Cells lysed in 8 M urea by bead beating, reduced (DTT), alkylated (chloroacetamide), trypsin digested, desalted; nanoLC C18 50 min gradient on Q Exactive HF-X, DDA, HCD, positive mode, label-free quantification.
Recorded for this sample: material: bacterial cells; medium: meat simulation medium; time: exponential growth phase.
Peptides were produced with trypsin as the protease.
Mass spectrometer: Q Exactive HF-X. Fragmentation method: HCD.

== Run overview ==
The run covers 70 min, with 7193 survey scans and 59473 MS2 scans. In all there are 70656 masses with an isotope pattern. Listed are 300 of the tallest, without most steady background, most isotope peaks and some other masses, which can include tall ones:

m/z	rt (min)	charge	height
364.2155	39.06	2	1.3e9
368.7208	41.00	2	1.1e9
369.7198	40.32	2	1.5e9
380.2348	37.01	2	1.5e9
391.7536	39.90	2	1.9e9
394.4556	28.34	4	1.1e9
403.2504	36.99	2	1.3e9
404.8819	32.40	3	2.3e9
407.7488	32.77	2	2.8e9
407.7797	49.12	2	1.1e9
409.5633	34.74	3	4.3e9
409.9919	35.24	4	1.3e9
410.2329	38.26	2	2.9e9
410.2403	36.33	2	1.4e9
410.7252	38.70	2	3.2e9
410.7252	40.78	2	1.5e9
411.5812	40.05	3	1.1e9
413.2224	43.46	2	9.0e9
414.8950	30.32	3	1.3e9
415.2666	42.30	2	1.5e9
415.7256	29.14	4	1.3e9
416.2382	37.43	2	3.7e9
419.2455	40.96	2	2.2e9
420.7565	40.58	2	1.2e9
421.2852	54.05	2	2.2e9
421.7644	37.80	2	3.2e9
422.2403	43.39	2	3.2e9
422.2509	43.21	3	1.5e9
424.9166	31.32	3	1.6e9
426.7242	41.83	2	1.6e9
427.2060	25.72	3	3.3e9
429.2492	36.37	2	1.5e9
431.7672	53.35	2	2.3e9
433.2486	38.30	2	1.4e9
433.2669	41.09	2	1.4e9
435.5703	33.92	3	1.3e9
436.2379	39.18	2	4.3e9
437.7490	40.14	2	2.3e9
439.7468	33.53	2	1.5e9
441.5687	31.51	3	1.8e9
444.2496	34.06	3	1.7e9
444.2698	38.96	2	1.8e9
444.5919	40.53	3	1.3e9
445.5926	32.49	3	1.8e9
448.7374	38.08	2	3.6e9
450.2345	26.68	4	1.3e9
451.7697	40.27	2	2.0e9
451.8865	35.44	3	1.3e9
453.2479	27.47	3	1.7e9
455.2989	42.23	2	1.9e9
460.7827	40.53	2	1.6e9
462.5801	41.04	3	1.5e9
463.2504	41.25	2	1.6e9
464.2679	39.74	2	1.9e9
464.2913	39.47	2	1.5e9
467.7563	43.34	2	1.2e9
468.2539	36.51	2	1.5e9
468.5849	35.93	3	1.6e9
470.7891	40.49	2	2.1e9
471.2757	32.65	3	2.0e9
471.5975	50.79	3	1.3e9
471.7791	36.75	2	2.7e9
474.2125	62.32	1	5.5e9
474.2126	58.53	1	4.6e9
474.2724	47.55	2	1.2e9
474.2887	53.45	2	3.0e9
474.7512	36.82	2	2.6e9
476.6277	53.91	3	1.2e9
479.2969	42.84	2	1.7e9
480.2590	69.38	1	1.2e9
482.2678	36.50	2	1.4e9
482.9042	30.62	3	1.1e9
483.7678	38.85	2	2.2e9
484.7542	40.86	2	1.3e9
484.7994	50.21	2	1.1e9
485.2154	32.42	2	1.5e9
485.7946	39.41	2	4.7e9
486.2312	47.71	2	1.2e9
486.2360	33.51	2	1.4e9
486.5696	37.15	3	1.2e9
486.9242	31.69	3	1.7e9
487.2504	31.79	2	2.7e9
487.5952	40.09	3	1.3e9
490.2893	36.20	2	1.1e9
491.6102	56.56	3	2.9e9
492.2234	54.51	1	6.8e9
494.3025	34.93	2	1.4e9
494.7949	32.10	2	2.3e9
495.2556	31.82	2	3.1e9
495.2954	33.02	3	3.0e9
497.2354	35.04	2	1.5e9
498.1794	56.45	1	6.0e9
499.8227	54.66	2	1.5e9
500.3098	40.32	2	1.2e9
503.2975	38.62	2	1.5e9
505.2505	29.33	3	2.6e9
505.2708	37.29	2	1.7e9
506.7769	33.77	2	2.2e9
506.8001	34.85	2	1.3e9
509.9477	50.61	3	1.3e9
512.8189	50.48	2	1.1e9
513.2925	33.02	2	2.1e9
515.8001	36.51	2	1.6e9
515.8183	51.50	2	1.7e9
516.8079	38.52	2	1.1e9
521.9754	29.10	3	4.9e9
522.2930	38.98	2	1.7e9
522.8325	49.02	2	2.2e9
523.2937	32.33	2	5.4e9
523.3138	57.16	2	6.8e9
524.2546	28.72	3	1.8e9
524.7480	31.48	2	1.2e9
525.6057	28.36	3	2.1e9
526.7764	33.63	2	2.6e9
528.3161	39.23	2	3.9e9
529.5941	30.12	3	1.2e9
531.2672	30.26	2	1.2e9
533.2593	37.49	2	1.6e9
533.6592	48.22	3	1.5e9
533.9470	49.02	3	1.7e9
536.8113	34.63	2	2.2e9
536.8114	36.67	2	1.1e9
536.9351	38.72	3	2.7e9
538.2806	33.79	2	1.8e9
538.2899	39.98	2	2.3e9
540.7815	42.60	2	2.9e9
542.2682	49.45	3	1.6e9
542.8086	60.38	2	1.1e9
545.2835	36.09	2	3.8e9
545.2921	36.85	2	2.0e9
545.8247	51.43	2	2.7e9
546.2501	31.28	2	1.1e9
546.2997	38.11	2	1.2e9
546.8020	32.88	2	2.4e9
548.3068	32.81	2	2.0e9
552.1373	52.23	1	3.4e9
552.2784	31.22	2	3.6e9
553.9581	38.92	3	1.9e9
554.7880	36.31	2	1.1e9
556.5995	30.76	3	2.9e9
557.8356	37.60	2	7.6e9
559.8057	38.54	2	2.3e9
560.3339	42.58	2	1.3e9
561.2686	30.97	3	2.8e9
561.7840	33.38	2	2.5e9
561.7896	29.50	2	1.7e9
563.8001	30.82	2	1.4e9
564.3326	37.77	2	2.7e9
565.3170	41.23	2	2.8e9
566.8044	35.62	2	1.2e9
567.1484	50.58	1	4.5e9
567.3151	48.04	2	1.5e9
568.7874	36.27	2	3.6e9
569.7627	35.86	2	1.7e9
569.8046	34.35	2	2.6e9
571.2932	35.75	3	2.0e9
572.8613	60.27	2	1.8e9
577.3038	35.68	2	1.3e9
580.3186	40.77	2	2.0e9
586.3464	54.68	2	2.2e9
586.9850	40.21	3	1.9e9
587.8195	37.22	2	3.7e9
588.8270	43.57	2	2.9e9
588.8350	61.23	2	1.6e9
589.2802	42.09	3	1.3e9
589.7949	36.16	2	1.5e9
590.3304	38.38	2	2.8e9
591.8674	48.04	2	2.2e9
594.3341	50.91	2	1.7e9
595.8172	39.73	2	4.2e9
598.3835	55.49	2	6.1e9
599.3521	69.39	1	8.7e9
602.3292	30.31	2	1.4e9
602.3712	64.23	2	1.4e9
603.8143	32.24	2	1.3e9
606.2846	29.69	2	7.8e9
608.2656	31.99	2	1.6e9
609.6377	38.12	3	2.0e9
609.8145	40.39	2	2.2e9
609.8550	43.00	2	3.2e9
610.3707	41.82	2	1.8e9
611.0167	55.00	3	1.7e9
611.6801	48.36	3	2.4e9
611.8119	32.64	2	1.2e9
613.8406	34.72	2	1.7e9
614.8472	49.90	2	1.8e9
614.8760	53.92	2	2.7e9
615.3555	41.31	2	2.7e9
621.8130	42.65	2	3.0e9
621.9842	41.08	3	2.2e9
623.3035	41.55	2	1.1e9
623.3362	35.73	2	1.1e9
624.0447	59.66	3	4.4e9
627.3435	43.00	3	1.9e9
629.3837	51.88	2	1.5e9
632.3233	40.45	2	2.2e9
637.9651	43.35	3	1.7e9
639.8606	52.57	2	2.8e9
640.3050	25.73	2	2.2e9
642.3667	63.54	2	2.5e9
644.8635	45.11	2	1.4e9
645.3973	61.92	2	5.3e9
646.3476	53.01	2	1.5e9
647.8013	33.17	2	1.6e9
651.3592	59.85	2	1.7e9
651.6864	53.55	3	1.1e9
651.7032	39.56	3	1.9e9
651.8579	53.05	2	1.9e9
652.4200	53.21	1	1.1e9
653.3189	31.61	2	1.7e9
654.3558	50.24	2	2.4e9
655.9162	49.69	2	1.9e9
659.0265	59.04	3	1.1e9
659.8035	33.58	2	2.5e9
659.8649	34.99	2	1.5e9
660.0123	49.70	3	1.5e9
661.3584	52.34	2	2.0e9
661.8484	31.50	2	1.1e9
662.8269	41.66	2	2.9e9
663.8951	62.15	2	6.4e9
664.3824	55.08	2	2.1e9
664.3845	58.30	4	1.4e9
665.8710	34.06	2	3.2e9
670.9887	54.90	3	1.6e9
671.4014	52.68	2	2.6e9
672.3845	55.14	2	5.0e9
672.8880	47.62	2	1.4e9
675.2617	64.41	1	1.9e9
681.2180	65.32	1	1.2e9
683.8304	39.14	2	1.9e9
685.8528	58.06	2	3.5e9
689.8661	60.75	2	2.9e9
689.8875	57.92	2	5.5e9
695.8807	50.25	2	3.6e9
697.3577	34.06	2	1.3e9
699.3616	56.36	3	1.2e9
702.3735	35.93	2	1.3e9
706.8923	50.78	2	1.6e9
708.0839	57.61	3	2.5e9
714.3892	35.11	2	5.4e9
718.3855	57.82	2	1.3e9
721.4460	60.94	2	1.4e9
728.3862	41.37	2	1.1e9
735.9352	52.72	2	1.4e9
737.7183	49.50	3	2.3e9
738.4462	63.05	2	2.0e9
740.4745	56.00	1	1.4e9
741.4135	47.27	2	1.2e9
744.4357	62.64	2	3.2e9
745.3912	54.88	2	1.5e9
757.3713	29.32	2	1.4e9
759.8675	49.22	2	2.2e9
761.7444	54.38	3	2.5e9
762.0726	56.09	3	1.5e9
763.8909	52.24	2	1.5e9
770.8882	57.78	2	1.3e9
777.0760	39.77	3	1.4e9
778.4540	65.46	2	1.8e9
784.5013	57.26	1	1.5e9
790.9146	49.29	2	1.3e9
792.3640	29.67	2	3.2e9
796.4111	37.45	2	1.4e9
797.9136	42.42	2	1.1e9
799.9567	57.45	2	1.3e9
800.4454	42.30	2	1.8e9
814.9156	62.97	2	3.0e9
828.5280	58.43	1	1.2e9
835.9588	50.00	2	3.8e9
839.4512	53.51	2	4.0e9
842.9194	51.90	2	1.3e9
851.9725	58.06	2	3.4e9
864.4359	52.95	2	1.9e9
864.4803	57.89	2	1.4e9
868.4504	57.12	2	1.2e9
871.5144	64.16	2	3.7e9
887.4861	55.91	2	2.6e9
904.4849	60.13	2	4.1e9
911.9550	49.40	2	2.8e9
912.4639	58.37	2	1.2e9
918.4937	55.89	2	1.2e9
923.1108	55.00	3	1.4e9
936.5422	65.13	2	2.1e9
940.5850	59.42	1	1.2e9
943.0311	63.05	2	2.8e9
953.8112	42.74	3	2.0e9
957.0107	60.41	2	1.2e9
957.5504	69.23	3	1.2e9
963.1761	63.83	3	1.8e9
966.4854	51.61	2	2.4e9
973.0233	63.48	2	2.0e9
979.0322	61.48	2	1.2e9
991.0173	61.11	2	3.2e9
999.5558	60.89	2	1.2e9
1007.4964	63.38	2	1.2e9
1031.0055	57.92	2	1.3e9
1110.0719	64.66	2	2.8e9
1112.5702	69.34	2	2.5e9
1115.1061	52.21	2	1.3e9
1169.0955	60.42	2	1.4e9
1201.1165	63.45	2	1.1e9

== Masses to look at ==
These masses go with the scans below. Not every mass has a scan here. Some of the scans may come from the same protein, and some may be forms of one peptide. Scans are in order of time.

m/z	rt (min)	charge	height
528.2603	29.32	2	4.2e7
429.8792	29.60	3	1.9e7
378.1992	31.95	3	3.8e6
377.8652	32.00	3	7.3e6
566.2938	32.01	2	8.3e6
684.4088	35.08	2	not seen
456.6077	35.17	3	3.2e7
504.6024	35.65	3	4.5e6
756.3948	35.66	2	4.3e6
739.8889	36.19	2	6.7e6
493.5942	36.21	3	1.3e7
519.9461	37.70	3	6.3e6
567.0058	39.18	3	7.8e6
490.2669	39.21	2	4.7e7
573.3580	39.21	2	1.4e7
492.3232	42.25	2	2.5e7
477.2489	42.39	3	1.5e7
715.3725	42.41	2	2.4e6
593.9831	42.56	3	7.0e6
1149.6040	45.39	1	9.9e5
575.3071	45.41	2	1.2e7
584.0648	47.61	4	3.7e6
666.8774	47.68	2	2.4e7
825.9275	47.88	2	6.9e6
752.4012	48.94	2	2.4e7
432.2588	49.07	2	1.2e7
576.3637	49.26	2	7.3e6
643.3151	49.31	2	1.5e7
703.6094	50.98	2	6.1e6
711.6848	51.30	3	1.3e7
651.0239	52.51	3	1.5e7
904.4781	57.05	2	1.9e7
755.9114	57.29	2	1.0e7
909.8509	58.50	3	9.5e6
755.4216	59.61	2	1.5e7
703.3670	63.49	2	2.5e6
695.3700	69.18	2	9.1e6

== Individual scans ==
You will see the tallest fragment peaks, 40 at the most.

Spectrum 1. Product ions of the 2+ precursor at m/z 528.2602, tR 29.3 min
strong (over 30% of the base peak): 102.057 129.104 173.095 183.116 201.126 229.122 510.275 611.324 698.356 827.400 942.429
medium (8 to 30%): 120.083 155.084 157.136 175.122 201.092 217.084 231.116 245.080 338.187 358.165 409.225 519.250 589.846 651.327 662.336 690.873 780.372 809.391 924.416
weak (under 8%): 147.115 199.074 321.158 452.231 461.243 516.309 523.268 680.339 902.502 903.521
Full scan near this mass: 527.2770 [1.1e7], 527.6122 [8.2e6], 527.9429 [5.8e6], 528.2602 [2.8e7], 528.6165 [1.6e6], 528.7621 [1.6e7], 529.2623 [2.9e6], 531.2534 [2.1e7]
Assigned peaks: 175.122 = y1+, 338.187 = y2+, 409.225 = y3+, 510.275 = y4+, 611.324 = y5+, 698.356 = y6+, 827.400 = y7+, 942.429 = y8+, 229.122 = b2+, 358.165 = b3+, 321.158 = y2-NH3+, 680.339 = y6-H2O+, 809.391 = y7-H2O+, 924.416 = y8-H2O+, 201.126 = a2+, 519.250 = precursor-H2O++, 155.084 = int TA-H2O, 173.095 = int TA, 199.074 = int ES-H2O, 217.084 = int ES, 245.080 = int DE, 102.057 = E immonium
Candidates:
1. LDESTTAYR, near certain
Source protein: Class I SAM-dependent rRNA methyltransferase (CKN69_12865, A0A2R8A2A3)
Likely co-fragmented peptide: QFEQAYNR/2 at m/z 528.25, with 452.231 = y3+, 523.268 = y4+, 651.327 = y5+, 780.372 = y6+

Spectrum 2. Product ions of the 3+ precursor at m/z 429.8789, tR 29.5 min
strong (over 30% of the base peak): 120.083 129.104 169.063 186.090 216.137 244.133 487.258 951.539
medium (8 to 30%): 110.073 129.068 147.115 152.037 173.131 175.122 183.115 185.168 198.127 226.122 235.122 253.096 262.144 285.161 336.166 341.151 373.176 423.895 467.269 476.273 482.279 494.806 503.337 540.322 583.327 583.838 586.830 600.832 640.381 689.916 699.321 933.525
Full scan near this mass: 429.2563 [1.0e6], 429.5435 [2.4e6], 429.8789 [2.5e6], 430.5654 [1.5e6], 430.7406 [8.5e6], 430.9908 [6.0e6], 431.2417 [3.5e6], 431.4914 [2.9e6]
Assigned peaks: 147.115 = y1+, 262.144 = y2+, 487.258 = y4+, 244.133 = y4++, 699.321 = b6+, 129.104 = y1-H2O+, 373.176 = y3-NH3+, 341.151 = int PQD, 110.073 = H immonium, 120.083 = F immonium
Candidates:
1. LDHEGFTPQDK picked at isotope +1, very likely
Source protein: N-acetyltransferase domain-containing protein (CKN69_08830, A0A7Z8G4Z1)

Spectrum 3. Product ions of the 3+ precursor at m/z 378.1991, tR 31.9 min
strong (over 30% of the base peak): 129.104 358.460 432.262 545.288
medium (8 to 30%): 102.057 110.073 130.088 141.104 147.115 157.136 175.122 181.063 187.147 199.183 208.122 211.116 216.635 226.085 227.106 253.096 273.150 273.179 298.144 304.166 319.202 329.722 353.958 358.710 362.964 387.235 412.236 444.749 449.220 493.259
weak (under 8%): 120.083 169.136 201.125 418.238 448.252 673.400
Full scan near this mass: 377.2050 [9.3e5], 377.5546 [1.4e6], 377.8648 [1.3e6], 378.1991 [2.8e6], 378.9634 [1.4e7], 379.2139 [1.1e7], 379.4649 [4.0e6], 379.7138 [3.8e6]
Assigned peaks: 175.122 = y1+, 304.166 = y2+, 432.262 = y3+, 216.635 = y3++, 273.179 = y4++, 329.722 = y5++, 387.235 = y6++, 444.749 = y7++, 208.122 = y3-NH3++, 493.259 = y8-NH3++, 226.085 = b2-H2O+, 102.057 = a1+
Candidates:
1. ENDDLLKER picked at isotope +1, near certain
Source protein: Polysaccharide biosynthesis protein (CKN69_01930, A0A2R7ZYX8)

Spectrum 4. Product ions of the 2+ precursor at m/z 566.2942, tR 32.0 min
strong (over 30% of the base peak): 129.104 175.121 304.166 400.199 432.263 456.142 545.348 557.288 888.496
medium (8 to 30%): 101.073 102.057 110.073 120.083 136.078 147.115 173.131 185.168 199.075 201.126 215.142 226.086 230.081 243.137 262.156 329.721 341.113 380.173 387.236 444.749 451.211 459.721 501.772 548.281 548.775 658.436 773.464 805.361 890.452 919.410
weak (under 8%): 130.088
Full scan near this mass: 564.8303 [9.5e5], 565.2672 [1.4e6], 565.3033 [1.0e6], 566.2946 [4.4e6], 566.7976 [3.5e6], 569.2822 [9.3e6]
Assigned peaks: 175.121 = y1+, 304.166 = y2+, 432.263 = y3+, 545.348 = y4+, 658.436 = y5+, 329.721 = y5++, 773.464 = y6+, 387.236 = y6++, 888.496 = y7+, 444.749 = y7++, 501.772 = y8++, 226.086 = b2-H2O+, 341.113 = b3-H2O+, 456.142 = b4-H2O+, 102.057 = a1+, 557.288 = precursor-H2O++, 230.081 = int ND
Candidates:
1. ENDDLLKER, near certain
Source protein: Polysaccharide biosynthesis protein (CKN69_01930, A0A2R7ZYX8)

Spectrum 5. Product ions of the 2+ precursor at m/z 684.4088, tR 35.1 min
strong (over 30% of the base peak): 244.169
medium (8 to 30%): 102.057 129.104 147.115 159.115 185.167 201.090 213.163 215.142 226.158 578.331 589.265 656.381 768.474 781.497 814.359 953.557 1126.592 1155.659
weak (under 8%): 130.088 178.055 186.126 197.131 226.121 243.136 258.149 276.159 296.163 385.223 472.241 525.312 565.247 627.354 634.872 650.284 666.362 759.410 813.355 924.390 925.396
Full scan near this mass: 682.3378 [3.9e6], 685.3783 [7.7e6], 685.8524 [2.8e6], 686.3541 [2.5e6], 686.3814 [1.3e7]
Assigned peaks: 147.115 = y1+, 244.169 = y2+, 768.474 = y7+, 1155.659 = y11+, 578.331 = y11++, 634.872 = y12++, 213.163 = b2+, 129.104 = y1-H2O+, 130.088 = y1-NH3+, 226.158 = y2-H2O+, 185.167 = a2+, 186.126 = int GK, 197.131 = int PV, 215.142 = int LT, 525.312 = int PVNLT
Candidates:
1. VLSDGKPVNLTPK, near certain
Source protein: DNA-binding response regulator (CKN69_10505, A0A7Z8G3W3)

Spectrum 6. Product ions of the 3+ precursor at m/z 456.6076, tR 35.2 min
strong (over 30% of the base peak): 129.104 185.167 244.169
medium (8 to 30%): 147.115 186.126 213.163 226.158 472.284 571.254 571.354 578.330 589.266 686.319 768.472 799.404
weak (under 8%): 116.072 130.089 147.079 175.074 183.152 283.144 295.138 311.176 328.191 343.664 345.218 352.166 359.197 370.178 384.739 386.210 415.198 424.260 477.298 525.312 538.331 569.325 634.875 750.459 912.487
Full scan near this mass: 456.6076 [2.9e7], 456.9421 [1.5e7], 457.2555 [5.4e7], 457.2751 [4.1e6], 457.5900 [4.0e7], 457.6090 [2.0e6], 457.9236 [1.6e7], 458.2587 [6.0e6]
Same neutral mass as scan 5, in a different charge state and at about the same time. The peaks in common include scan 5's b2+, y1+, y2+, y7+, y11++ and y12++.
Assigned peaks: 147.115 = y1+, 244.169 = y2+, 345.218 = y3+, 768.472 = y7+, 384.739 = y7++, 477.298 = y9++, 578.330 = y11++, 634.875 = y12++, 213.163 = b2+, 129.104 = y1-H2O+, 130.089 = y1-NH3+, 226.158 = y2-H2O+, 328.191 = y3-NH3+, 750.459 = y7-H2O+, 569.325 = y11-H2O++, 185.167 = a2+, 186.126 = int GK, 311.176 = int PVN, 424.260 = int PVNL, 525.312 = int PVNLT
Candidates:
1. VLSDGKPVNLTPK, near certain
Source protein: DNA-binding response regulator (CKN69_10505, A0A7Z8G3W3)

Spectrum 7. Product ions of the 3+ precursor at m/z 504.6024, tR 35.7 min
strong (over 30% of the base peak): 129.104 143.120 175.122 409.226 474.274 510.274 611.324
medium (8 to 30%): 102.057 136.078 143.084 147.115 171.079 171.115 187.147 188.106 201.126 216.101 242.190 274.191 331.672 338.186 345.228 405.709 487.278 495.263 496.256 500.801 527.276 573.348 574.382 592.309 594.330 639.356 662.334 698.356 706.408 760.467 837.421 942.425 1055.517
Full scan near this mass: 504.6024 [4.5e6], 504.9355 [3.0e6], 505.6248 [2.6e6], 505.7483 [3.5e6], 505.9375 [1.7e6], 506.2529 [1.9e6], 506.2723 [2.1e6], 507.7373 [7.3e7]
Compared with scan 1, this peptide measures about 456.28 Da heavier. Recurring here: scan 1's y1+, y2+, y3+, y4+, y5+, y6+ and y8+.
Assigned peaks: 175.122 = y1+, 338.186 = y2+, 409.226 = y3+, 510.274 = y4+, 611.324 = y5+, 698.356 = y6+, 942.425 = y8+, 1055.517 = y9+, 592.309 = y10++, 216.101 = b2+, 188.106 = a2+, 102.057 = E immonium, 136.078 = Y immonium
Candidates:
1. NTLKLDESTTAYR, near certain
Source protein: Class I SAM-dependent rRNA methyltransferase (CKN69_12865, A0A2R8A2A3)

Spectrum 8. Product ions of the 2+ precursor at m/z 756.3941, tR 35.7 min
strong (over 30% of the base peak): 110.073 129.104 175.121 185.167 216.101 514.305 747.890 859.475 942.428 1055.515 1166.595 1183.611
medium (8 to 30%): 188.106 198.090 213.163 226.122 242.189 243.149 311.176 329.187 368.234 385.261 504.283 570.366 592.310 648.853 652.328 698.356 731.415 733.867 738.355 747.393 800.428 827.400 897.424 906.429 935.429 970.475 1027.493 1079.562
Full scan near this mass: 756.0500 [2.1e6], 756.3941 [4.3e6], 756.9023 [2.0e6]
Same neutral mass as scan 7, at another charge and at about the same time. Recurring here: that scan's b2+, y1+, y6+, y8+, y9+ and y10++.
Assigned peaks: 175.121 = y1+, 698.356 = y6+, 827.400 = y7+, 942.428 = y8+, 1055.515 = y9+, 1183.611 = y10+, 592.310 = y10++, 648.853 = y11++, 216.101 = b2+, 329.187 = b3+, 570.366 = b5+, 1166.595 = y10-NH3+, 198.090 = b2-H2O+, 311.176 = b3-H2O+, 188.106 = a2+, 747.393 = precursor-H2O++, 747.890 = precursor-NH3++, 242.189 = int LK
Candidates:
1. NTLKLDESTTAYR, very likely
Source protein: Class I SAM-dependent rRNA methyltransferase (CKN69_12865, A0A2R8A2A3)

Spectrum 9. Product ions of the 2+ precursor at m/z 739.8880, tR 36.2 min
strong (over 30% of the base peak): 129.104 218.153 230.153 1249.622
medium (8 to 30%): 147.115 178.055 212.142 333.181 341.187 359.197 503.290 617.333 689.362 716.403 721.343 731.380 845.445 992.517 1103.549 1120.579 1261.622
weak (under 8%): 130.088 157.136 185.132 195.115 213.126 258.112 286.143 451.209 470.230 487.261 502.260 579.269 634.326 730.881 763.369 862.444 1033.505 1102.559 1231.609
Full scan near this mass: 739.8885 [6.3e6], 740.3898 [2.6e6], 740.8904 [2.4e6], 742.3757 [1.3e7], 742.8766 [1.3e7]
Assigned peaks: 147.115 = y1+, 218.153 = y2+, 333.181 = y3+, 503.290 = y5+, 617.333 = y6+, 716.403 = y7+, 845.445 = y8+, 992.517 = y9+, 1120.579 = y10+, 1249.622 = y11+, 689.362 = y12++, 230.153 = b2+, 359.197 = b3+, 487.261 = b4+, 634.326 = b5+, 763.369 = b6+, 862.444 = b7+, 1033.505 = b9+, 1261.622 = b11+, 129.104 = y1-H2O+, 130.088 = y1-NH3+, 1102.559 = y10-H2O+, 1103.549 = y10-NH3+, 1231.609 = y11-H2O+, 212.142 = b2-H2O+, 213.126 = b2-NH3+, 341.187 = b3-H2O+, 470.230 = b4-NH3+, 730.881 = precursor-H2O++, 731.380 = precursor-NH3++, 258.112 = int EQ, 286.143 = int GID
Candidates:
1. TKEQFEVNGIDAK, near certain
Source protein: Class I SAM-dependent rRNA methyltransferase (CKN69_12865, A0A2R8A2A3)

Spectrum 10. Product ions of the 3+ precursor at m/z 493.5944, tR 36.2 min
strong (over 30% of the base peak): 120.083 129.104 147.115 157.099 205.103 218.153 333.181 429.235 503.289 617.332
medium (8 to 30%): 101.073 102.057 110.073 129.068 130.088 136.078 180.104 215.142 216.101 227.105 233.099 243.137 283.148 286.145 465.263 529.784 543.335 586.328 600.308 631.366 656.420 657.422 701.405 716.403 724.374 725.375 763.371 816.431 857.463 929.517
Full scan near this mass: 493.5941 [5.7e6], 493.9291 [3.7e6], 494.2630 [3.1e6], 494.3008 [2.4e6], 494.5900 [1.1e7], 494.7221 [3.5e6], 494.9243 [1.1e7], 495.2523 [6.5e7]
Same neutral mass as scan 9, at another charge and at about the same time. Shared peaks include that scan's b6+, y1+, y2+, y3+, y5+, y6+ and y7+.
Assigned peaks: 147.115 = y1+, 218.153 = y2+, 333.181 = y3+, 503.289 = y5+, 617.332 = y6+, 716.403 = y7+, 180.104 = b3++, 763.371 = b6+, 129.104 = y1-H2O+, 130.088 = y1-NH3+, 600.308 = y6-NH3+, 286.145 = int GID, 101.073 = Q immonium, 102.057 = E immonium, 120.083 = F immonium
Candidates:
1. TKEQFEVNGIDAK, near certain
Source protein: Class I SAM-dependent rRNA methyltransferase (CKN69_12865, A0A2R8A2A3)

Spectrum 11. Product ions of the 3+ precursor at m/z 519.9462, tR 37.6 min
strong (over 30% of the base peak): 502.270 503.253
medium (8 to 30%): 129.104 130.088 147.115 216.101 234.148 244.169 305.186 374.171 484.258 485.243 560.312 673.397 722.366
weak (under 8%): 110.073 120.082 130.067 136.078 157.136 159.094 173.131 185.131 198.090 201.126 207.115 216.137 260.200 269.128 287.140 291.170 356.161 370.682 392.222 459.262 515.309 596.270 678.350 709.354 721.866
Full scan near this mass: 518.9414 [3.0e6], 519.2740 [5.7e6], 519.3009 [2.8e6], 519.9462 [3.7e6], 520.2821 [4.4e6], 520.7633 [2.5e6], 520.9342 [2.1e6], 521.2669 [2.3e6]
Assigned peaks: 147.115 = y1+, 244.169 = y2+, 459.262 = y4+, 560.312 = y5+, 673.397 = y6+, 129.104 = y1-H2O+, 130.088 = y1-NH3+, 159.094 = W immonium
Candidates:
1. QNKGDGWVLTTNPK, very likely
Source protein: Class I SAM-dependent rRNA methyltransferase (CKN69_12865, A0A2R8A2A3)

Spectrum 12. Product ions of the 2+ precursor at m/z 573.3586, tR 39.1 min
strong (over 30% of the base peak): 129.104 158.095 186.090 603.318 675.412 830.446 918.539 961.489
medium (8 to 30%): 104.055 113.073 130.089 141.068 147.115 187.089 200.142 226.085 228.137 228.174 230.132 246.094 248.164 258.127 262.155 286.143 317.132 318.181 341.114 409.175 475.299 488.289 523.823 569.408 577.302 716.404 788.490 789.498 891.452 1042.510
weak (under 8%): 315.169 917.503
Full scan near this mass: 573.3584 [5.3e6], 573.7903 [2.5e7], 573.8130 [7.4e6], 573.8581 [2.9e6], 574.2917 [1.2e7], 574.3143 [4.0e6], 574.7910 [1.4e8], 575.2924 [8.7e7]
Assigned peaks: 147.115 = y1+, 569.408 = y5+, 789.498 = y7+, 918.539 = y8+, 523.823 = y9++, 228.174 = b2+, 577.302 = b5+, 129.104 = y1-H2O+, 130.089 = y1-NH3+
Candidates:
1. VKEGYPLLVK, very likely
Source protein: Class I SAM-dependent rRNA methyltransferase (CKN69_12865, A0A2R8A2A3)
Likely co-fragmented peptide: NAMNIDGLGNK/2 at m/z 573.79, with 186.090 = b2+, 317.132 = b3+, 318.181 = y3+, 488.289 = y5+, 603.318 = y6+, 716.404 = y7+, 830.446 = y8+, 961.489 = y9+

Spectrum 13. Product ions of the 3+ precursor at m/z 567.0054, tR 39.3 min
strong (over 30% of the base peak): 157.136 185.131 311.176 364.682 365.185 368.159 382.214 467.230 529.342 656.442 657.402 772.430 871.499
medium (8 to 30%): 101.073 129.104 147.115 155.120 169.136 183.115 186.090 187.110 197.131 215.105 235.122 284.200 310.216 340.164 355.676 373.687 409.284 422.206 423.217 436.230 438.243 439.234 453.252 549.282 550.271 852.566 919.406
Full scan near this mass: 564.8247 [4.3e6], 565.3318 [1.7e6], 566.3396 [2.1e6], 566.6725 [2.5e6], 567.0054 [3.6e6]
Assigned peaks: no assignments
Candidates: no peptide assigned

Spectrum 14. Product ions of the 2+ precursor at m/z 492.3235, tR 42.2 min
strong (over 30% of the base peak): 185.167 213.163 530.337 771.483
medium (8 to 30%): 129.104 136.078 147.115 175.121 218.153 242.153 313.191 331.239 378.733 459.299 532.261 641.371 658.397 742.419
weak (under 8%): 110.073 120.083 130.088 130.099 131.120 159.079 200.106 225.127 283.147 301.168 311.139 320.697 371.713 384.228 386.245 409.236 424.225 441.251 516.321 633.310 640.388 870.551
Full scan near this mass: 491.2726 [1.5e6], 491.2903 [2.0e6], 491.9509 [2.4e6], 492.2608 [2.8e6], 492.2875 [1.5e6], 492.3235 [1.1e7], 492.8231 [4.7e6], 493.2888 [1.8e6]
Assigned peaks: 147.115 = y1+, 218.153 = y2+, 331.239 = y3+, 459.299 = y5+, 530.337 = y6+, 658.397 = y7+, 771.483 = y8+, 386.245 = y8++, 870.551 = y9+, 213.163 = b2+, 129.104 = y1-H2O+, 130.088 = y1-NH3+, 641.371 = y7-NH3+, 185.167 = a2+, 200.106 = int QA, 242.153 = int LQ, 313.191 = int LQA
Candidates:
1. LVLQAGALAK, likely
2. LVIQAGALAK, long shot
Mass alone cannot separate the I and L versions.
Source protein: Polysaccharide biosynthesis protein (CKN69_01930, A0A2R7ZYX8)

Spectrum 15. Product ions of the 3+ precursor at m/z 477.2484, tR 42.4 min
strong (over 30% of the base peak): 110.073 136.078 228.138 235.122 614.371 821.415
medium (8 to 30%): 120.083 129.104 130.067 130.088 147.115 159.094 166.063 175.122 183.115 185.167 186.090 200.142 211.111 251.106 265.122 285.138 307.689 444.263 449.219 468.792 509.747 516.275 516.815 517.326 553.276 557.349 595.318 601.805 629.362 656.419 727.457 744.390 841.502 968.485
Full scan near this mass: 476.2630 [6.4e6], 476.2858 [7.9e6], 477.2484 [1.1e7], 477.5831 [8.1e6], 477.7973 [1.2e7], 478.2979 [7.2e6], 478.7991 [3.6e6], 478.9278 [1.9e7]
Assigned peaks: 147.115 = y1+, 595.318 = y5+, 821.415 = y7+, 968.485 = y8+, 553.276 = y9++, 601.805 = y10++, 228.138 = b2+, 129.104 = y1-H2O+, 130.088 = y1-NH3+, 211.111 = b2-NH3+, 200.142 = a2+, 235.122 = int PH, 285.138 = int HF, 110.073 = H immonium, 120.083 = F immonium, 136.078 = Y immonium
Candidates:
1. LNPHFPEGDYLK, near certain
Source protein: Class I SAM-dependent rRNA methyltransferase (CKN69_12865, A0A2R8A2A3)

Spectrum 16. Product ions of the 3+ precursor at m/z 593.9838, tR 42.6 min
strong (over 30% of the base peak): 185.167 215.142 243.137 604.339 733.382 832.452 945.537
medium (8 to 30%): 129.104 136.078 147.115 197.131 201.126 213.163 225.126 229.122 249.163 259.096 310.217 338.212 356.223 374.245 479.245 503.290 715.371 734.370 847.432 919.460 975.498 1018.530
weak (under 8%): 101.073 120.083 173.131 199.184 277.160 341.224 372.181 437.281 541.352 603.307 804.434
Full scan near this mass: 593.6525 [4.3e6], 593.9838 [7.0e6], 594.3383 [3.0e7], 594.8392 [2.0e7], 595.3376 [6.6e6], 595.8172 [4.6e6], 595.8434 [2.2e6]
Assigned peaks: 147.115 = y1+, 804.434 = y7+, 919.460 = y8+, 1018.530 = y9+, 277.160 = b2+, 129.104 = y1-H2O+, 249.163 = a2+, 101.073 = Q immonium, 136.078 = Y immonium
Candidates:
1. LYEELLVDGEQTNKK picked at isotope +1, very likely
Source protein: Polysaccharide biosynthesis protein (CKN69_01930, A0A2R7ZYX8)

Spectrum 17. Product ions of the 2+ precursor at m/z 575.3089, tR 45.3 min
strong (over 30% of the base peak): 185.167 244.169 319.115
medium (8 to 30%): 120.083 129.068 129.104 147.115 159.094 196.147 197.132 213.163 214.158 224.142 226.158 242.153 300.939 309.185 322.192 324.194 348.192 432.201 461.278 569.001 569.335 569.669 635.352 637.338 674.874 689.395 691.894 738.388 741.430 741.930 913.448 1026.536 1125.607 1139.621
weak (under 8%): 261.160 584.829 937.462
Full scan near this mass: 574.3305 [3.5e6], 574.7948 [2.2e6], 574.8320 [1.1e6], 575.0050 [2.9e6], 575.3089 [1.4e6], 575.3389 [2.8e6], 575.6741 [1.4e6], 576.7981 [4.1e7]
Assigned peaks: 322.192 = y2+, 637.338 = y5+, 738.388 = y6+, 120.083 = F immonium
Candidates:
1. SGGPLTVTDFR, very likely
Source protein: Polysaccharide biosynthesis protein (CKN69_01930, A0A2R7ZYX8)

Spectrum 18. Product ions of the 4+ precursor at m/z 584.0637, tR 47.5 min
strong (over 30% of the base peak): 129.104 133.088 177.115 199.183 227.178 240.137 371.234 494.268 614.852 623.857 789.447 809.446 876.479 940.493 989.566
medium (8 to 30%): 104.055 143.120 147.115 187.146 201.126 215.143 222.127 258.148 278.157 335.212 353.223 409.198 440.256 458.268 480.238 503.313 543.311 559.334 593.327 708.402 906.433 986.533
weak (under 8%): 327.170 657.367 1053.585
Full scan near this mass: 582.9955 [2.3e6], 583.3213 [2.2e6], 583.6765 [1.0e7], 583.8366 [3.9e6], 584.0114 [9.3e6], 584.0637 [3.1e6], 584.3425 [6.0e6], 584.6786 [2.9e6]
Assigned peaks: 147.115 = y1+, 986.533 = y9+, 543.311 = y10++, 657.367 = y12++, 201.126 = b2+, 258.148 = b3+, 906.433 = b8+, 129.104 = y1-H2O+, 240.137 = b3-H2O+
Candidates:
1. LSGFKEDEIEVVETGIRPGEK picked at isotope +1, very likely
Source protein: Polysaccharide biosynthesis protein (CKN69_01930, A0A2R7ZYX8)

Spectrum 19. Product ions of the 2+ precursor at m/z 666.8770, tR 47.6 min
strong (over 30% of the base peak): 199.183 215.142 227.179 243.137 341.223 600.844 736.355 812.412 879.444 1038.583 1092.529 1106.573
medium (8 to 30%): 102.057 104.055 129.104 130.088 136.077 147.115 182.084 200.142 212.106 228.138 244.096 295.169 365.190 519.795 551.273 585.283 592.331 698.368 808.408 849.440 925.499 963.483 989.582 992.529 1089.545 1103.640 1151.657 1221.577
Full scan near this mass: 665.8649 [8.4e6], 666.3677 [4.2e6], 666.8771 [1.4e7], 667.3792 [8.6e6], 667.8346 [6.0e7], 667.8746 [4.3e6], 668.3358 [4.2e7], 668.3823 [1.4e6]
Assigned peaks: 182.084 = y1+, 295.169 = y2+, 808.408 = y6+, 879.444 = y7+, 992.529 = y8+, 1106.573 = y9+, 227.179 = b2+, 341.223 = b3+, 1038.583 = b9+, 519.795 = b9++, 1089.545 = y9-NH3+, 199.183 = a2+, 200.142 = int IN-CO, 215.142 = int EI-CO, 228.138 = int IN, 243.137 = int EI, 244.096 = int NE, 102.057 = E immonium, 136.077 = Y immonium
Candidates:
1. LINLANRNEIY, near certain
Source protein: Polysaccharide biosynthesis protein (CKN69_01930, A0A2R7ZYX8)

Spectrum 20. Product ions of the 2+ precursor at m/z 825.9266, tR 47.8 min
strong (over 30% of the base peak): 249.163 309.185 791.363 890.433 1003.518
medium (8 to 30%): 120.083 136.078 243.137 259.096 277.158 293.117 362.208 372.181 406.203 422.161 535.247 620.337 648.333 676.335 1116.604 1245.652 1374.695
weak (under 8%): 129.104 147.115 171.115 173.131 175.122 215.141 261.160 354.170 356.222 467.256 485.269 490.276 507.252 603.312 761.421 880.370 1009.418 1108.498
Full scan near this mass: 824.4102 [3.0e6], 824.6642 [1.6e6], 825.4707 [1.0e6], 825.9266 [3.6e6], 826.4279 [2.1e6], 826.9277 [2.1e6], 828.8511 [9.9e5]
Assigned peaks: 147.115 = y1+, 261.160 = y2+, 362.208 = y3+, 676.335 = y6+, 791.363 = y7+, 890.433 = y8+, 1003.518 = y9+, 1116.604 = y10+, 1245.652 = y11+, 1374.695 = y12+, 277.158 = b2+, 406.203 = b3+, 535.247 = b4+, 648.333 = b5+, 761.421 = b6+, 129.104 = y1-H2O+, 249.163 = a2+, 507.252 = a4+, 620.337 = a5+, 215.141 = int EL-CO, 243.137 = int EL, 259.096 = int EE, 293.117 = int YE, 354.170 = int EEL-H2O, 356.222 = int ELL, 372.181 = int EEL, 422.161 = int YEE, 485.269 = int EELL, 136.078 = Y immonium
Candidates:
1. LYEELLVDGEQTNK, near certain
Source protein: Polysaccharide biosynthesis protein (CKN69_01930, A0A2R7ZYX8)

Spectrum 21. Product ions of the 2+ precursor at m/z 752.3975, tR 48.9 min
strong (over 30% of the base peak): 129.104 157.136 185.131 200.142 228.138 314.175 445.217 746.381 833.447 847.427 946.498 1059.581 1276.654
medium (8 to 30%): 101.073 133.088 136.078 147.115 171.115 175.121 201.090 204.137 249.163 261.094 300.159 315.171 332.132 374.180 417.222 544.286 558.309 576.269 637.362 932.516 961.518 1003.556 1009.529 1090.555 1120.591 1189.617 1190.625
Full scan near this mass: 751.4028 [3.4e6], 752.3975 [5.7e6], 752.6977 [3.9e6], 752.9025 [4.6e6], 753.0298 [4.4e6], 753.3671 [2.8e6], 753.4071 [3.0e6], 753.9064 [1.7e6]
Assigned peaks: 147.115 = y1+, 204.137 = y2+, 576.269 = y5+, 746.381 = y7+, 847.427 = y8+, 946.498 = y9+, 1059.581 = y10+, 1190.625 = y11+, 185.131 = b2+, 314.175 = b3+, 445.217 = b4+, 558.309 = b5+, 129.104 = y1-H2O+, 315.171 = y3-H2O+, 157.136 = a2+, 417.222 = a4+, 171.115 = int GL, 200.142 = int LN-CO, 201.090 = int AE, 228.138 = int LN, 261.094 = int EM, 332.132 = int AEM, 374.180 = int EMI
Candidates:
1. IAEMIVTGLNEEGK, near certain
Source protein: Polysaccharide biosynthesis protein (CKN69_01930, A0A2R7ZYX8)

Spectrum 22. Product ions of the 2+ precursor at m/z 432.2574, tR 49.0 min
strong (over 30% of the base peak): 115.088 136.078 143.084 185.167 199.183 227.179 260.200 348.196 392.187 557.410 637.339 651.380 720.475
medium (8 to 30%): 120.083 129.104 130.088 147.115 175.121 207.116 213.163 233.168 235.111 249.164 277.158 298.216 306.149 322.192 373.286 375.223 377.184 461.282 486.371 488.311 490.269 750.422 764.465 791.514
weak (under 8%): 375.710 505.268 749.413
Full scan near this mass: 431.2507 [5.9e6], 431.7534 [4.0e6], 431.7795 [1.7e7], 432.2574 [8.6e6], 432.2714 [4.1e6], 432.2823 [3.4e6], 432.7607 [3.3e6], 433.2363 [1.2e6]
Assigned peaks: 175.121 = y1+, 377.184 = y3+, 490.269 = y4+, 637.339 = y5+, 750.422 = y6+, 227.179 = b2+, 199.183 = a2+, 348.196 = int FIS, 461.282 = int LFIS, 120.083 = F immonium
Candidates:
1. ILFISDR, near certain
Source protein: N-acetyltransferase domain-containing protein (CKN69_08830, A0A7Z8G4Z1)
Likely co-fragmented peptide: AAYALLLK/2 at m/z 431.78, with 143.084 = b2+, 147.115 = y1+, 260.200 = y2+, 306.149 = b3+, 373.286 = y3+, 486.371 = y4+, 557.410 = y5+, 720.475 = y6+, 791.514 = y7+

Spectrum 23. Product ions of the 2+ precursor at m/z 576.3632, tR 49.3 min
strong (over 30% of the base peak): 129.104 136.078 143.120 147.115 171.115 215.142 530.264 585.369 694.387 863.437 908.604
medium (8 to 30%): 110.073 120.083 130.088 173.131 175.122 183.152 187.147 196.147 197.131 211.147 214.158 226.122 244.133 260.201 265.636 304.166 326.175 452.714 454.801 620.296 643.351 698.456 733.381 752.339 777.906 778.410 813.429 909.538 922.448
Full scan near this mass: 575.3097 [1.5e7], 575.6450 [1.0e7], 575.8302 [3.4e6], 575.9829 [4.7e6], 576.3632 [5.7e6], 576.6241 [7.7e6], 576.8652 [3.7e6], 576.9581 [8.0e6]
Assigned peaks: 147.115 = y1+, 260.201 = y2+, 585.369 = y5+, 698.456 = y6+, 454.801 = y8++, 244.133 = b2+, 129.104 = y1-H2O+, 130.088 = y1-NH3+, 226.122 = b2-H2O+
Candidates:
1. KDPIIPDLIK, near certain
Source protein: a variant or close relative of N-acetyltransferase domain-containing protein (CKN69_08830, A0A7Z8G4Z1)
Likely co-fragmented peptide: KVDYDMIGYLPEER/3 at m/z 576.62, with 175.122 = y1+, 304.166 = y2+, 530.264 = y4+, 643.351 = y5+, 752.339 = b6+, 863.437 = y7+, 922.448 = b8+

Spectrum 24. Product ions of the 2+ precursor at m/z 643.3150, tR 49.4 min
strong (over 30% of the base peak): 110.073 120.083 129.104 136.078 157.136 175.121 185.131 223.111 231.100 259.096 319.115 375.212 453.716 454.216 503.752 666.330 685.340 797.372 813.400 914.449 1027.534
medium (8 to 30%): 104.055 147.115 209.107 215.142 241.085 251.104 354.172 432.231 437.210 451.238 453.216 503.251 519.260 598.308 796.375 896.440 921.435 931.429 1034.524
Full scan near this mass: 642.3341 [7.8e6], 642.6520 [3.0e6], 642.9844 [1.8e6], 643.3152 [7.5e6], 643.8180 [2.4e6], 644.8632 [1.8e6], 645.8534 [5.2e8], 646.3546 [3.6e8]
Assigned peaks: 175.121 = y1+, 451.238 = y3+, 598.308 = y4+, 685.340 = y5+, 813.400 = y6+, 914.449 = y7+, 1027.534 = y8+, 259.096 = b2+, 796.375 = y6-NH3+, 896.440 = y7-H2O+, 241.085 = b2-H2O+, 354.172 = b3-H2O+, 231.100 = a2+, 120.083 = F immonium
Candidates:
1. EELTQSFFER, near certain
Source protein: Class I SAM-dependent rRNA methyltransferase (CKN69_12865, A0A2R8A2A3)

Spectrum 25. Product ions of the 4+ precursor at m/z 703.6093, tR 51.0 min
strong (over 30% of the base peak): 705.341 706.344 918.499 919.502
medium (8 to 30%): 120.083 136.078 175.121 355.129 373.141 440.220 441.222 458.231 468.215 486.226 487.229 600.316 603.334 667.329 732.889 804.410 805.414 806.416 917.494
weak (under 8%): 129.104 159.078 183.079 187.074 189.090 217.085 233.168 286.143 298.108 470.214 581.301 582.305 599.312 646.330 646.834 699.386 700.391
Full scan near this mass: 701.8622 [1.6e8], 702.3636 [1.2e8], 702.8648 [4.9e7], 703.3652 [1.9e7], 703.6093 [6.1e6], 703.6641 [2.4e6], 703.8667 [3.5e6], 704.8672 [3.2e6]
Assigned peaks: 175.121 = y1+, 603.334 = y5+, 732.889 = y13++, 187.074 = b2+, 298.108 = b3-H2O+, 159.078 = a2+, 120.083 = F immonium, 136.078 = Y immonium
Candidates:
1. GEETNRVQGFEVGADDYIVKPFSPR picked at isotope +1, toss-up
Source protein: DNA-binding response regulator (CKN69_10505, A0A7Z8G3W3), if the peptide is right

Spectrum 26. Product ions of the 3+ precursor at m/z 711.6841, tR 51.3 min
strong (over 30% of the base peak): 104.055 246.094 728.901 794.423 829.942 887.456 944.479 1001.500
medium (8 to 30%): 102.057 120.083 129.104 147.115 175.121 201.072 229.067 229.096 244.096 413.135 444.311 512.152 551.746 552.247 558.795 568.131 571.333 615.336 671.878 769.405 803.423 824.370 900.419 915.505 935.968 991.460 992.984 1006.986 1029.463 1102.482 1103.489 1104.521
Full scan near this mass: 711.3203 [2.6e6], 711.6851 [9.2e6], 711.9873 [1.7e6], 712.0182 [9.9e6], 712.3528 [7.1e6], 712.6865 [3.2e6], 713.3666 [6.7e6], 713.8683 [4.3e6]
Assigned peaks: 175.121 = y1+, 444.311 = y3+, 558.795 = y9++, 615.336 = y10++, 671.878 = y11++, 728.901 = y12++, 794.423 = y13++, 829.942 = y14++, 887.456 = y15++, 944.479 = y16++, 1001.500 = y17++, 246.094 = b2+, 935.968 = y16-NH3++, 992.984 = y17-NH3++, 229.067 = b2-NH3+, 229.096 = int NN, 102.057 = E immonium, 104.055 = M immonium
Candidates:
1. MNNDAMNILVVDDEDRIR, near certain
Source protein: DNA-binding response regulator (CKN69_10505, A0A7Z8G3W3)

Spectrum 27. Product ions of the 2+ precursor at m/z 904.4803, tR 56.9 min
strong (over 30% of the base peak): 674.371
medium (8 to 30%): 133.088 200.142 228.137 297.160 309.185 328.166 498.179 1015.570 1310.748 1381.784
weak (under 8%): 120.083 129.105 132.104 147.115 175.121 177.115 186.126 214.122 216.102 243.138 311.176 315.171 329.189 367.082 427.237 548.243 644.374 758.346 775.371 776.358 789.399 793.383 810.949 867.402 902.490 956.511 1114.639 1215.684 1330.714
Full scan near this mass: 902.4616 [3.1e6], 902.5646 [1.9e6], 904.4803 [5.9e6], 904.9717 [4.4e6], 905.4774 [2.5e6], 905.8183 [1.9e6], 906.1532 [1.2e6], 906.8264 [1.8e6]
Assigned peaks: 175.121 = y1+, 674.371 = y6+, 789.399 = y7+, 902.490 = y8+, 1015.570 = y9+, 1114.639 = y10+, 1215.684 = y11+, 1330.714 = y12+, 228.137 = b2+, 315.171 = b3+, 793.383 = b7+, 297.160 = b3-H2O+, 775.371 = b7-H2O+, 776.358 = b7-NH3+, 200.142 = a2+, 120.083 = F immonium
Candidates:
1. NLSYDTVIIDPPSFAR, near certain
Source protein: Class I SAM-dependent rRNA methyltransferase (CKN69_12865, A0A2R8A2A3)

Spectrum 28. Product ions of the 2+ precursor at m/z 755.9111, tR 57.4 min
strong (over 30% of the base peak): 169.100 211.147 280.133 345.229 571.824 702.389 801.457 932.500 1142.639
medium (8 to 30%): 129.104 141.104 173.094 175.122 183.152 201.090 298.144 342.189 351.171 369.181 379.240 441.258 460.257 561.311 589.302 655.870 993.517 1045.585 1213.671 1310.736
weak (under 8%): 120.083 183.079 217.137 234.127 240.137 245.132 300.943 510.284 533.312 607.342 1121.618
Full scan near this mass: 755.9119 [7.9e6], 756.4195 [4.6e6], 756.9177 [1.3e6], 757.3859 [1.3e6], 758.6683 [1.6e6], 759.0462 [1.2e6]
Assigned peaks: 175.122 = y1+, 345.229 = y3+, 460.257 = y4+, 589.302 = y5+, 702.389 = y6+, 801.457 = y7+, 932.500 = y8+, 1045.585 = y9+, 1142.639 = y10+, 571.824 = y10++, 1213.671 = y11+, 607.342 = y11++, 1310.736 = y12+, 655.870 = y12++, 201.090 = b2+, 298.144 = b3+, 369.181 = b4+, 183.079 = b2-H2O+, 280.133 = b3-H2O+, 351.171 = b4-H2O+, 561.311 = b6-H2O+, 173.094 = a2+, 141.104 = int AP-CO, 169.100 = int AP, 183.152 = int PL-CO, 211.147 = int PL, 240.137 = int APA, 342.189 = int PLM, 379.240 = int PAPL, 441.258 = int PLMV, 510.284 = int PAPLM
Candidates:
1. EAPAPLMVLEN(deam)GIR, near certain
Source protein: Class I SAM-dependent rRNA methyltransferase (CKN69_12865, A0A2R8A2A3)

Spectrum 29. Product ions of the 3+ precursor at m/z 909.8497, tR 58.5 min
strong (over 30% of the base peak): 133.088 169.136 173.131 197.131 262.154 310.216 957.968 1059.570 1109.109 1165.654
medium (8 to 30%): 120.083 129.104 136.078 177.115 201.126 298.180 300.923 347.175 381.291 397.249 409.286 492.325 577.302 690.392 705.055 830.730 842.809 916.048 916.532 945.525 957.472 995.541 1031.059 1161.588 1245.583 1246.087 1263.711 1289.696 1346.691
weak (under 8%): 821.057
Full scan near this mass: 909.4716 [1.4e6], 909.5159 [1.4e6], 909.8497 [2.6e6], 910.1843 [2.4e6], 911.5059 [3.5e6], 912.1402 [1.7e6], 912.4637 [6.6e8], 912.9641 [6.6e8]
Assigned peaks: no assignments
Candidates: no peptide assigned

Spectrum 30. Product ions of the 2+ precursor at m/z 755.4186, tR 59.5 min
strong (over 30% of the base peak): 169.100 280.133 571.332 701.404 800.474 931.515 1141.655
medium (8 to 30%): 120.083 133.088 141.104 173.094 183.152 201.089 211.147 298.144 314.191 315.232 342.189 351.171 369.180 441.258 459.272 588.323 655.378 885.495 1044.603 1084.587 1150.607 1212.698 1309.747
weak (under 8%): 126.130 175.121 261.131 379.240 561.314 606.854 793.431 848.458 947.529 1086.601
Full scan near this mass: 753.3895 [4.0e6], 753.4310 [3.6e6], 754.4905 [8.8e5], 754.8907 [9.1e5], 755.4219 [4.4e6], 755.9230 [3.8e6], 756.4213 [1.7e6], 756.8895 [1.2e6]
Compared with scan 28, the neutral mass is about 0.99 Da lighter. Recurring here: scan 28's b2+, b3+, b4+ and y1+. Moved by the same mass: scan 28's y4+ to 459.272, y5+ to 588.323, y6+ to 701.404, y7+ to 800.474, y8+ to 931.515.
Assigned peaks: 175.121 = y1+, 459.272 = y4+, 588.323 = y5+, 701.404 = y6+, 800.474 = y7+, 931.515 = y8+, 1044.603 = y9+, 1141.655 = y10+, 571.332 = y10++, 1212.698 = y11+, 606.854 = y11++, 1309.747 = y12+, 655.378 = y12++, 201.089 = b2+, 298.144 = b3+, 369.180 = b4+, 280.133 = b3-H2O+, 351.171 = b4-H2O+, 561.314 = b6-H2O+, 173.094 = a2+, 141.104 = int AP-CO, 169.100 = int AP, 183.152 = int PL-CO, 211.147 = int PL, 342.189 = int PLM, 379.240 = int PAPL, 441.258 = int PLMV
Candidates:
1. EAPAPLMVLENGIR, near certain
Source protein: Class I SAM-dependent rRNA methyltransferase (CKN69_12865, A0A2R8A2A3)

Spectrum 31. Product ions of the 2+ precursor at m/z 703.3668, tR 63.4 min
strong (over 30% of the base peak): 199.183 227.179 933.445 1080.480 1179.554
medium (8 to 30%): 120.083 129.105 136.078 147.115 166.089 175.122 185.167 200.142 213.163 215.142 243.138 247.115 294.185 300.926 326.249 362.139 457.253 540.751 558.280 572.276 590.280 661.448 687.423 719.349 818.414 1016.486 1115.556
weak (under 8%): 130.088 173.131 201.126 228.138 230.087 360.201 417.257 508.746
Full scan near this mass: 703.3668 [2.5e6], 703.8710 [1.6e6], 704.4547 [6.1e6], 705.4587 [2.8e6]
Assigned peaks: 147.115 = y1+, 294.185 = y2+, 457.253 = y3+, 572.276 = y4+, 719.349 = y5+, 818.414 = y6+, 933.445 = y7+, 1080.480 = y8+, 540.751 = y8++, 1179.554 = y9+, 590.280 = y9++, 227.179 = b2+, 326.249 = b3+, 129.105 = y1-H2O+, 130.088 = y1-NH3+, 1016.486 = y8-CH4SO+, 508.746 = y8-CH4SO++, 1115.556 = y9-CH4SO+, 558.280 = y9-CH4SO++, 199.183 = a2+, 185.167 = int LV-CO, 213.163 = int LV, 247.115 = int VM(ox), 360.201 = int LVM(ox), 362.139 = int VM(ox)D, 120.083 = F immonium, 136.078 = Y immonium
Candidates:
1. ILVM(ox)DVFDYFK, near certain
Source protein: Class I SAM-dependent rRNA methyltransferase (CKN69_12865, A0A2R8A2A3)

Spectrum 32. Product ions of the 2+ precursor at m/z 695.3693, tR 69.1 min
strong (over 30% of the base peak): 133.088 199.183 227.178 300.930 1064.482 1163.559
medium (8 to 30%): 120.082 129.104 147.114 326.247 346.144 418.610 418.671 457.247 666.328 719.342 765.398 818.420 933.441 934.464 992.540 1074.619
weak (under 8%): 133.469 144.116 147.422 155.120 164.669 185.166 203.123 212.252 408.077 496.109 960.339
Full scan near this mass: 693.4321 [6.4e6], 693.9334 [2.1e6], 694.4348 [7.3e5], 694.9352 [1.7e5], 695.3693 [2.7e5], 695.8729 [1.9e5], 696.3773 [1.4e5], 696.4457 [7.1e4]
Relative to scan 31, this peptide measures about 16.00 Da lighter. Shared peaks include that scan's b2+, b3+, y1+, y3+, y5+, y6+ and y7+. Shifted by that mass: scan 31's y8+ to 1064.482, y9+ to 1163.559.
Assigned peaks: 147.114 = y1+, 457.247 = y3+, 719.342 = y5+, 818.420 = y6+, 933.441 = y7+, 1064.482 = y8+, 1163.559 = y9+, 227.178 = b2+, 326.247 = b3+, 129.104 = y1-H2O+, 199.183 = a2+, 346.144 = int VMD, 120.082 = F immonium
Candidates:
1. ILVMDVFDYFK, near certain
Source protein: Class I SAM-dependent rRNA methyltransferase (CKN69_12865, A0A2R8A2A3)

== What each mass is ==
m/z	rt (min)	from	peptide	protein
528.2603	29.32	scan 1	LDESTTAYR	Class I SAM-dependent rRNA methyltransferase (A0A2R8A2A3)
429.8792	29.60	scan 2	LDHEGFTPQDK picked at isotope +1	N-acetyltransferase domain-containing protein (A0A7Z8G4Z1)
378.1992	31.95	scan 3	ENDDLLKER picked at isotope +1	Polysaccharide biosynthesis protein (A0A2R7ZYX8)
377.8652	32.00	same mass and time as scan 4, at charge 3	ENDDLLKER	Polysaccharide biosynthesis protein (A0A2R7ZYX8)
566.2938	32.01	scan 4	ENDDLLKER	Polysaccharide biosynthesis protein (A0A2R7ZYX8)
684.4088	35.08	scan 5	VLSDGKPVNLTPK	DNA-binding response regulator (A0A7Z8G3W3)
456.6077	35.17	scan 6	VLSDGKPVNLTPK	DNA-binding response regulator (A0A7Z8G3W3)
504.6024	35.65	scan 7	NTLKLDESTTAYR	Class I SAM-dependent rRNA methyltransferase (A0A2R8A2A3)
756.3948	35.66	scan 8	NTLKLDESTTAYR	Class I SAM-dependent rRNA methyltransferase (A0A2R8A2A3)
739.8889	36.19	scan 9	TKEQFEVNGIDAK	Class I SAM-dependent rRNA methyltransferase (A0A2R8A2A3)
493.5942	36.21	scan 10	TKEQFEVNGIDAK	Class I SAM-dependent rRNA methyltransferase (A0A2R8A2A3)
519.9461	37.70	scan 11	QNKGDGWVLTTNPK	Class I SAM-dependent rRNA methyltransferase (A0A2R8A2A3)
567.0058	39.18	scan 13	unlabelled	-
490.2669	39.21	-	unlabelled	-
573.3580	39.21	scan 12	VKEGYPLLVK	Class I SAM-dependent rRNA methyltransferase (A0A2R8A2A3)
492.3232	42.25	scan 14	LVLQAGALAK (I or L uncertain)	Polysaccharide biosynthesis protein (A0A2R7ZYX8)
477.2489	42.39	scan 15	LNPHFPEGDYLK	Class I SAM-dependent rRNA methyltransferase (A0A2R8A2A3)
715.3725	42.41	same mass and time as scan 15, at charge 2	LNPHFPEGDYLK	Class I SAM-dependent rRNA methyltransferase (A0A2R8A2A3)
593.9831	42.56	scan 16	LYEELLVDGEQTNKK picked at isotope +1	Polysaccharide biosynthesis protein (A0A2R7ZYX8)
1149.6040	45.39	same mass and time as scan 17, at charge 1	SGGPLTVTDFR	Polysaccharide biosynthesis protein (A0A2R7ZYX8)
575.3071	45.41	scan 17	SGGPLTVTDFR	Polysaccharide biosynthesis protein (A0A2R7ZYX8)
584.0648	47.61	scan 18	LSGFKEDEIEVVETGIRPGEK picked at isotope +1	Polysaccharide biosynthesis protein (A0A2R7ZYX8)
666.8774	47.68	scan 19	LINLANRNEIY	Polysaccharide biosynthesis protein (A0A2R7ZYX8)
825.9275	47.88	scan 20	LYEELLVDGEQTNK	Polysaccharide biosynthesis protein (A0A2R7ZYX8)
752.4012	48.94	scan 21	IAEMIVTGLNEEGK	Polysaccharide biosynthesis protein (A0A2R7ZYX8)
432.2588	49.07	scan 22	ILFISDR	N-acetyltransferase domain-containing protein (A0A7Z8G4Z1)
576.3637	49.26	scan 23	KDPIIPDLIK	a variant or close relative of N-acetyltransferase domain-containing protein (A0A7Z8G4Z1)
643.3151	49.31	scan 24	EELTQSFFER	Class I SAM-dependent rRNA methyltransferase (A0A2R8A2A3)
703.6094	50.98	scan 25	GEETNRVQGFEVGADDYIVKPFSPR picked at isotope +1 (uncertain)	DNA-binding response regulator (A0A7Z8G3W3), if the peptide is right
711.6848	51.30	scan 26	MNNDAMNILVVDDEDRIR	DNA-binding response regulator (A0A7Z8G3W3)
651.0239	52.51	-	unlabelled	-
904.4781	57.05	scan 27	NLSYDTVIIDPPSFAR	Class I SAM-dependent rRNA methyltransferase (A0A2R8A2A3)
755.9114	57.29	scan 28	EAPAPLMVLEN(deam)GIR	Class I SAM-dependent rRNA methyltransferase (A0A2R8A2A3)
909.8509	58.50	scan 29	unlabelled	-
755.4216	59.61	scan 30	EAPAPLMVLENGIR	Class I SAM-dependent rRNA methyltransferase (A0A2R8A2A3)
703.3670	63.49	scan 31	ILVM(ox)DVFDYFK	Class I SAM-dependent rRNA methyltransferase (A0A2R8A2A3)
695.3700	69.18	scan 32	ILVMDVFDYFK	Class I SAM-dependent rRNA methyltransferase (A0A2R8A2A3)

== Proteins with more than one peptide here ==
- Scans 1, 7, 8, 9, 10, 11, 12, 15, 24, 27, 28, 30, 31 and 32: 10 peptides of Class I SAM-dependent rRNA methyltransferase (CKN69_12865, A0A2R8A2A3). These scans cover residues 14-23, 56-79, 89-101, 173-186, 255-267, 271-281, 287-302 and 374-385 of its 392 residues.
- Scans 2, 22 and 23: 3 peptides of N-acetyltransferase domain-containing protein (CKN69_08830, A0A7Z8G4Z1) or of its close relatives.
- Scans 3, 4, 14, 16, 17, 18, 19, 20 and 21: 8 peptides of Polysaccharide biosynthesis protein (CKN69_01930, A0A2R7ZYX8). These scans cover residues 422-435, 463-473, 487-496, 521-556 and 584-603 of its 603 residues.
- Scans 5, 6 and 26: 2 peptides of DNA-binding response regulator (CKN69_10505, A0A7Z8G3W3). These scans cover residues 1-18 and 151-163 of its 240 residues. Scan 25 may belong here too.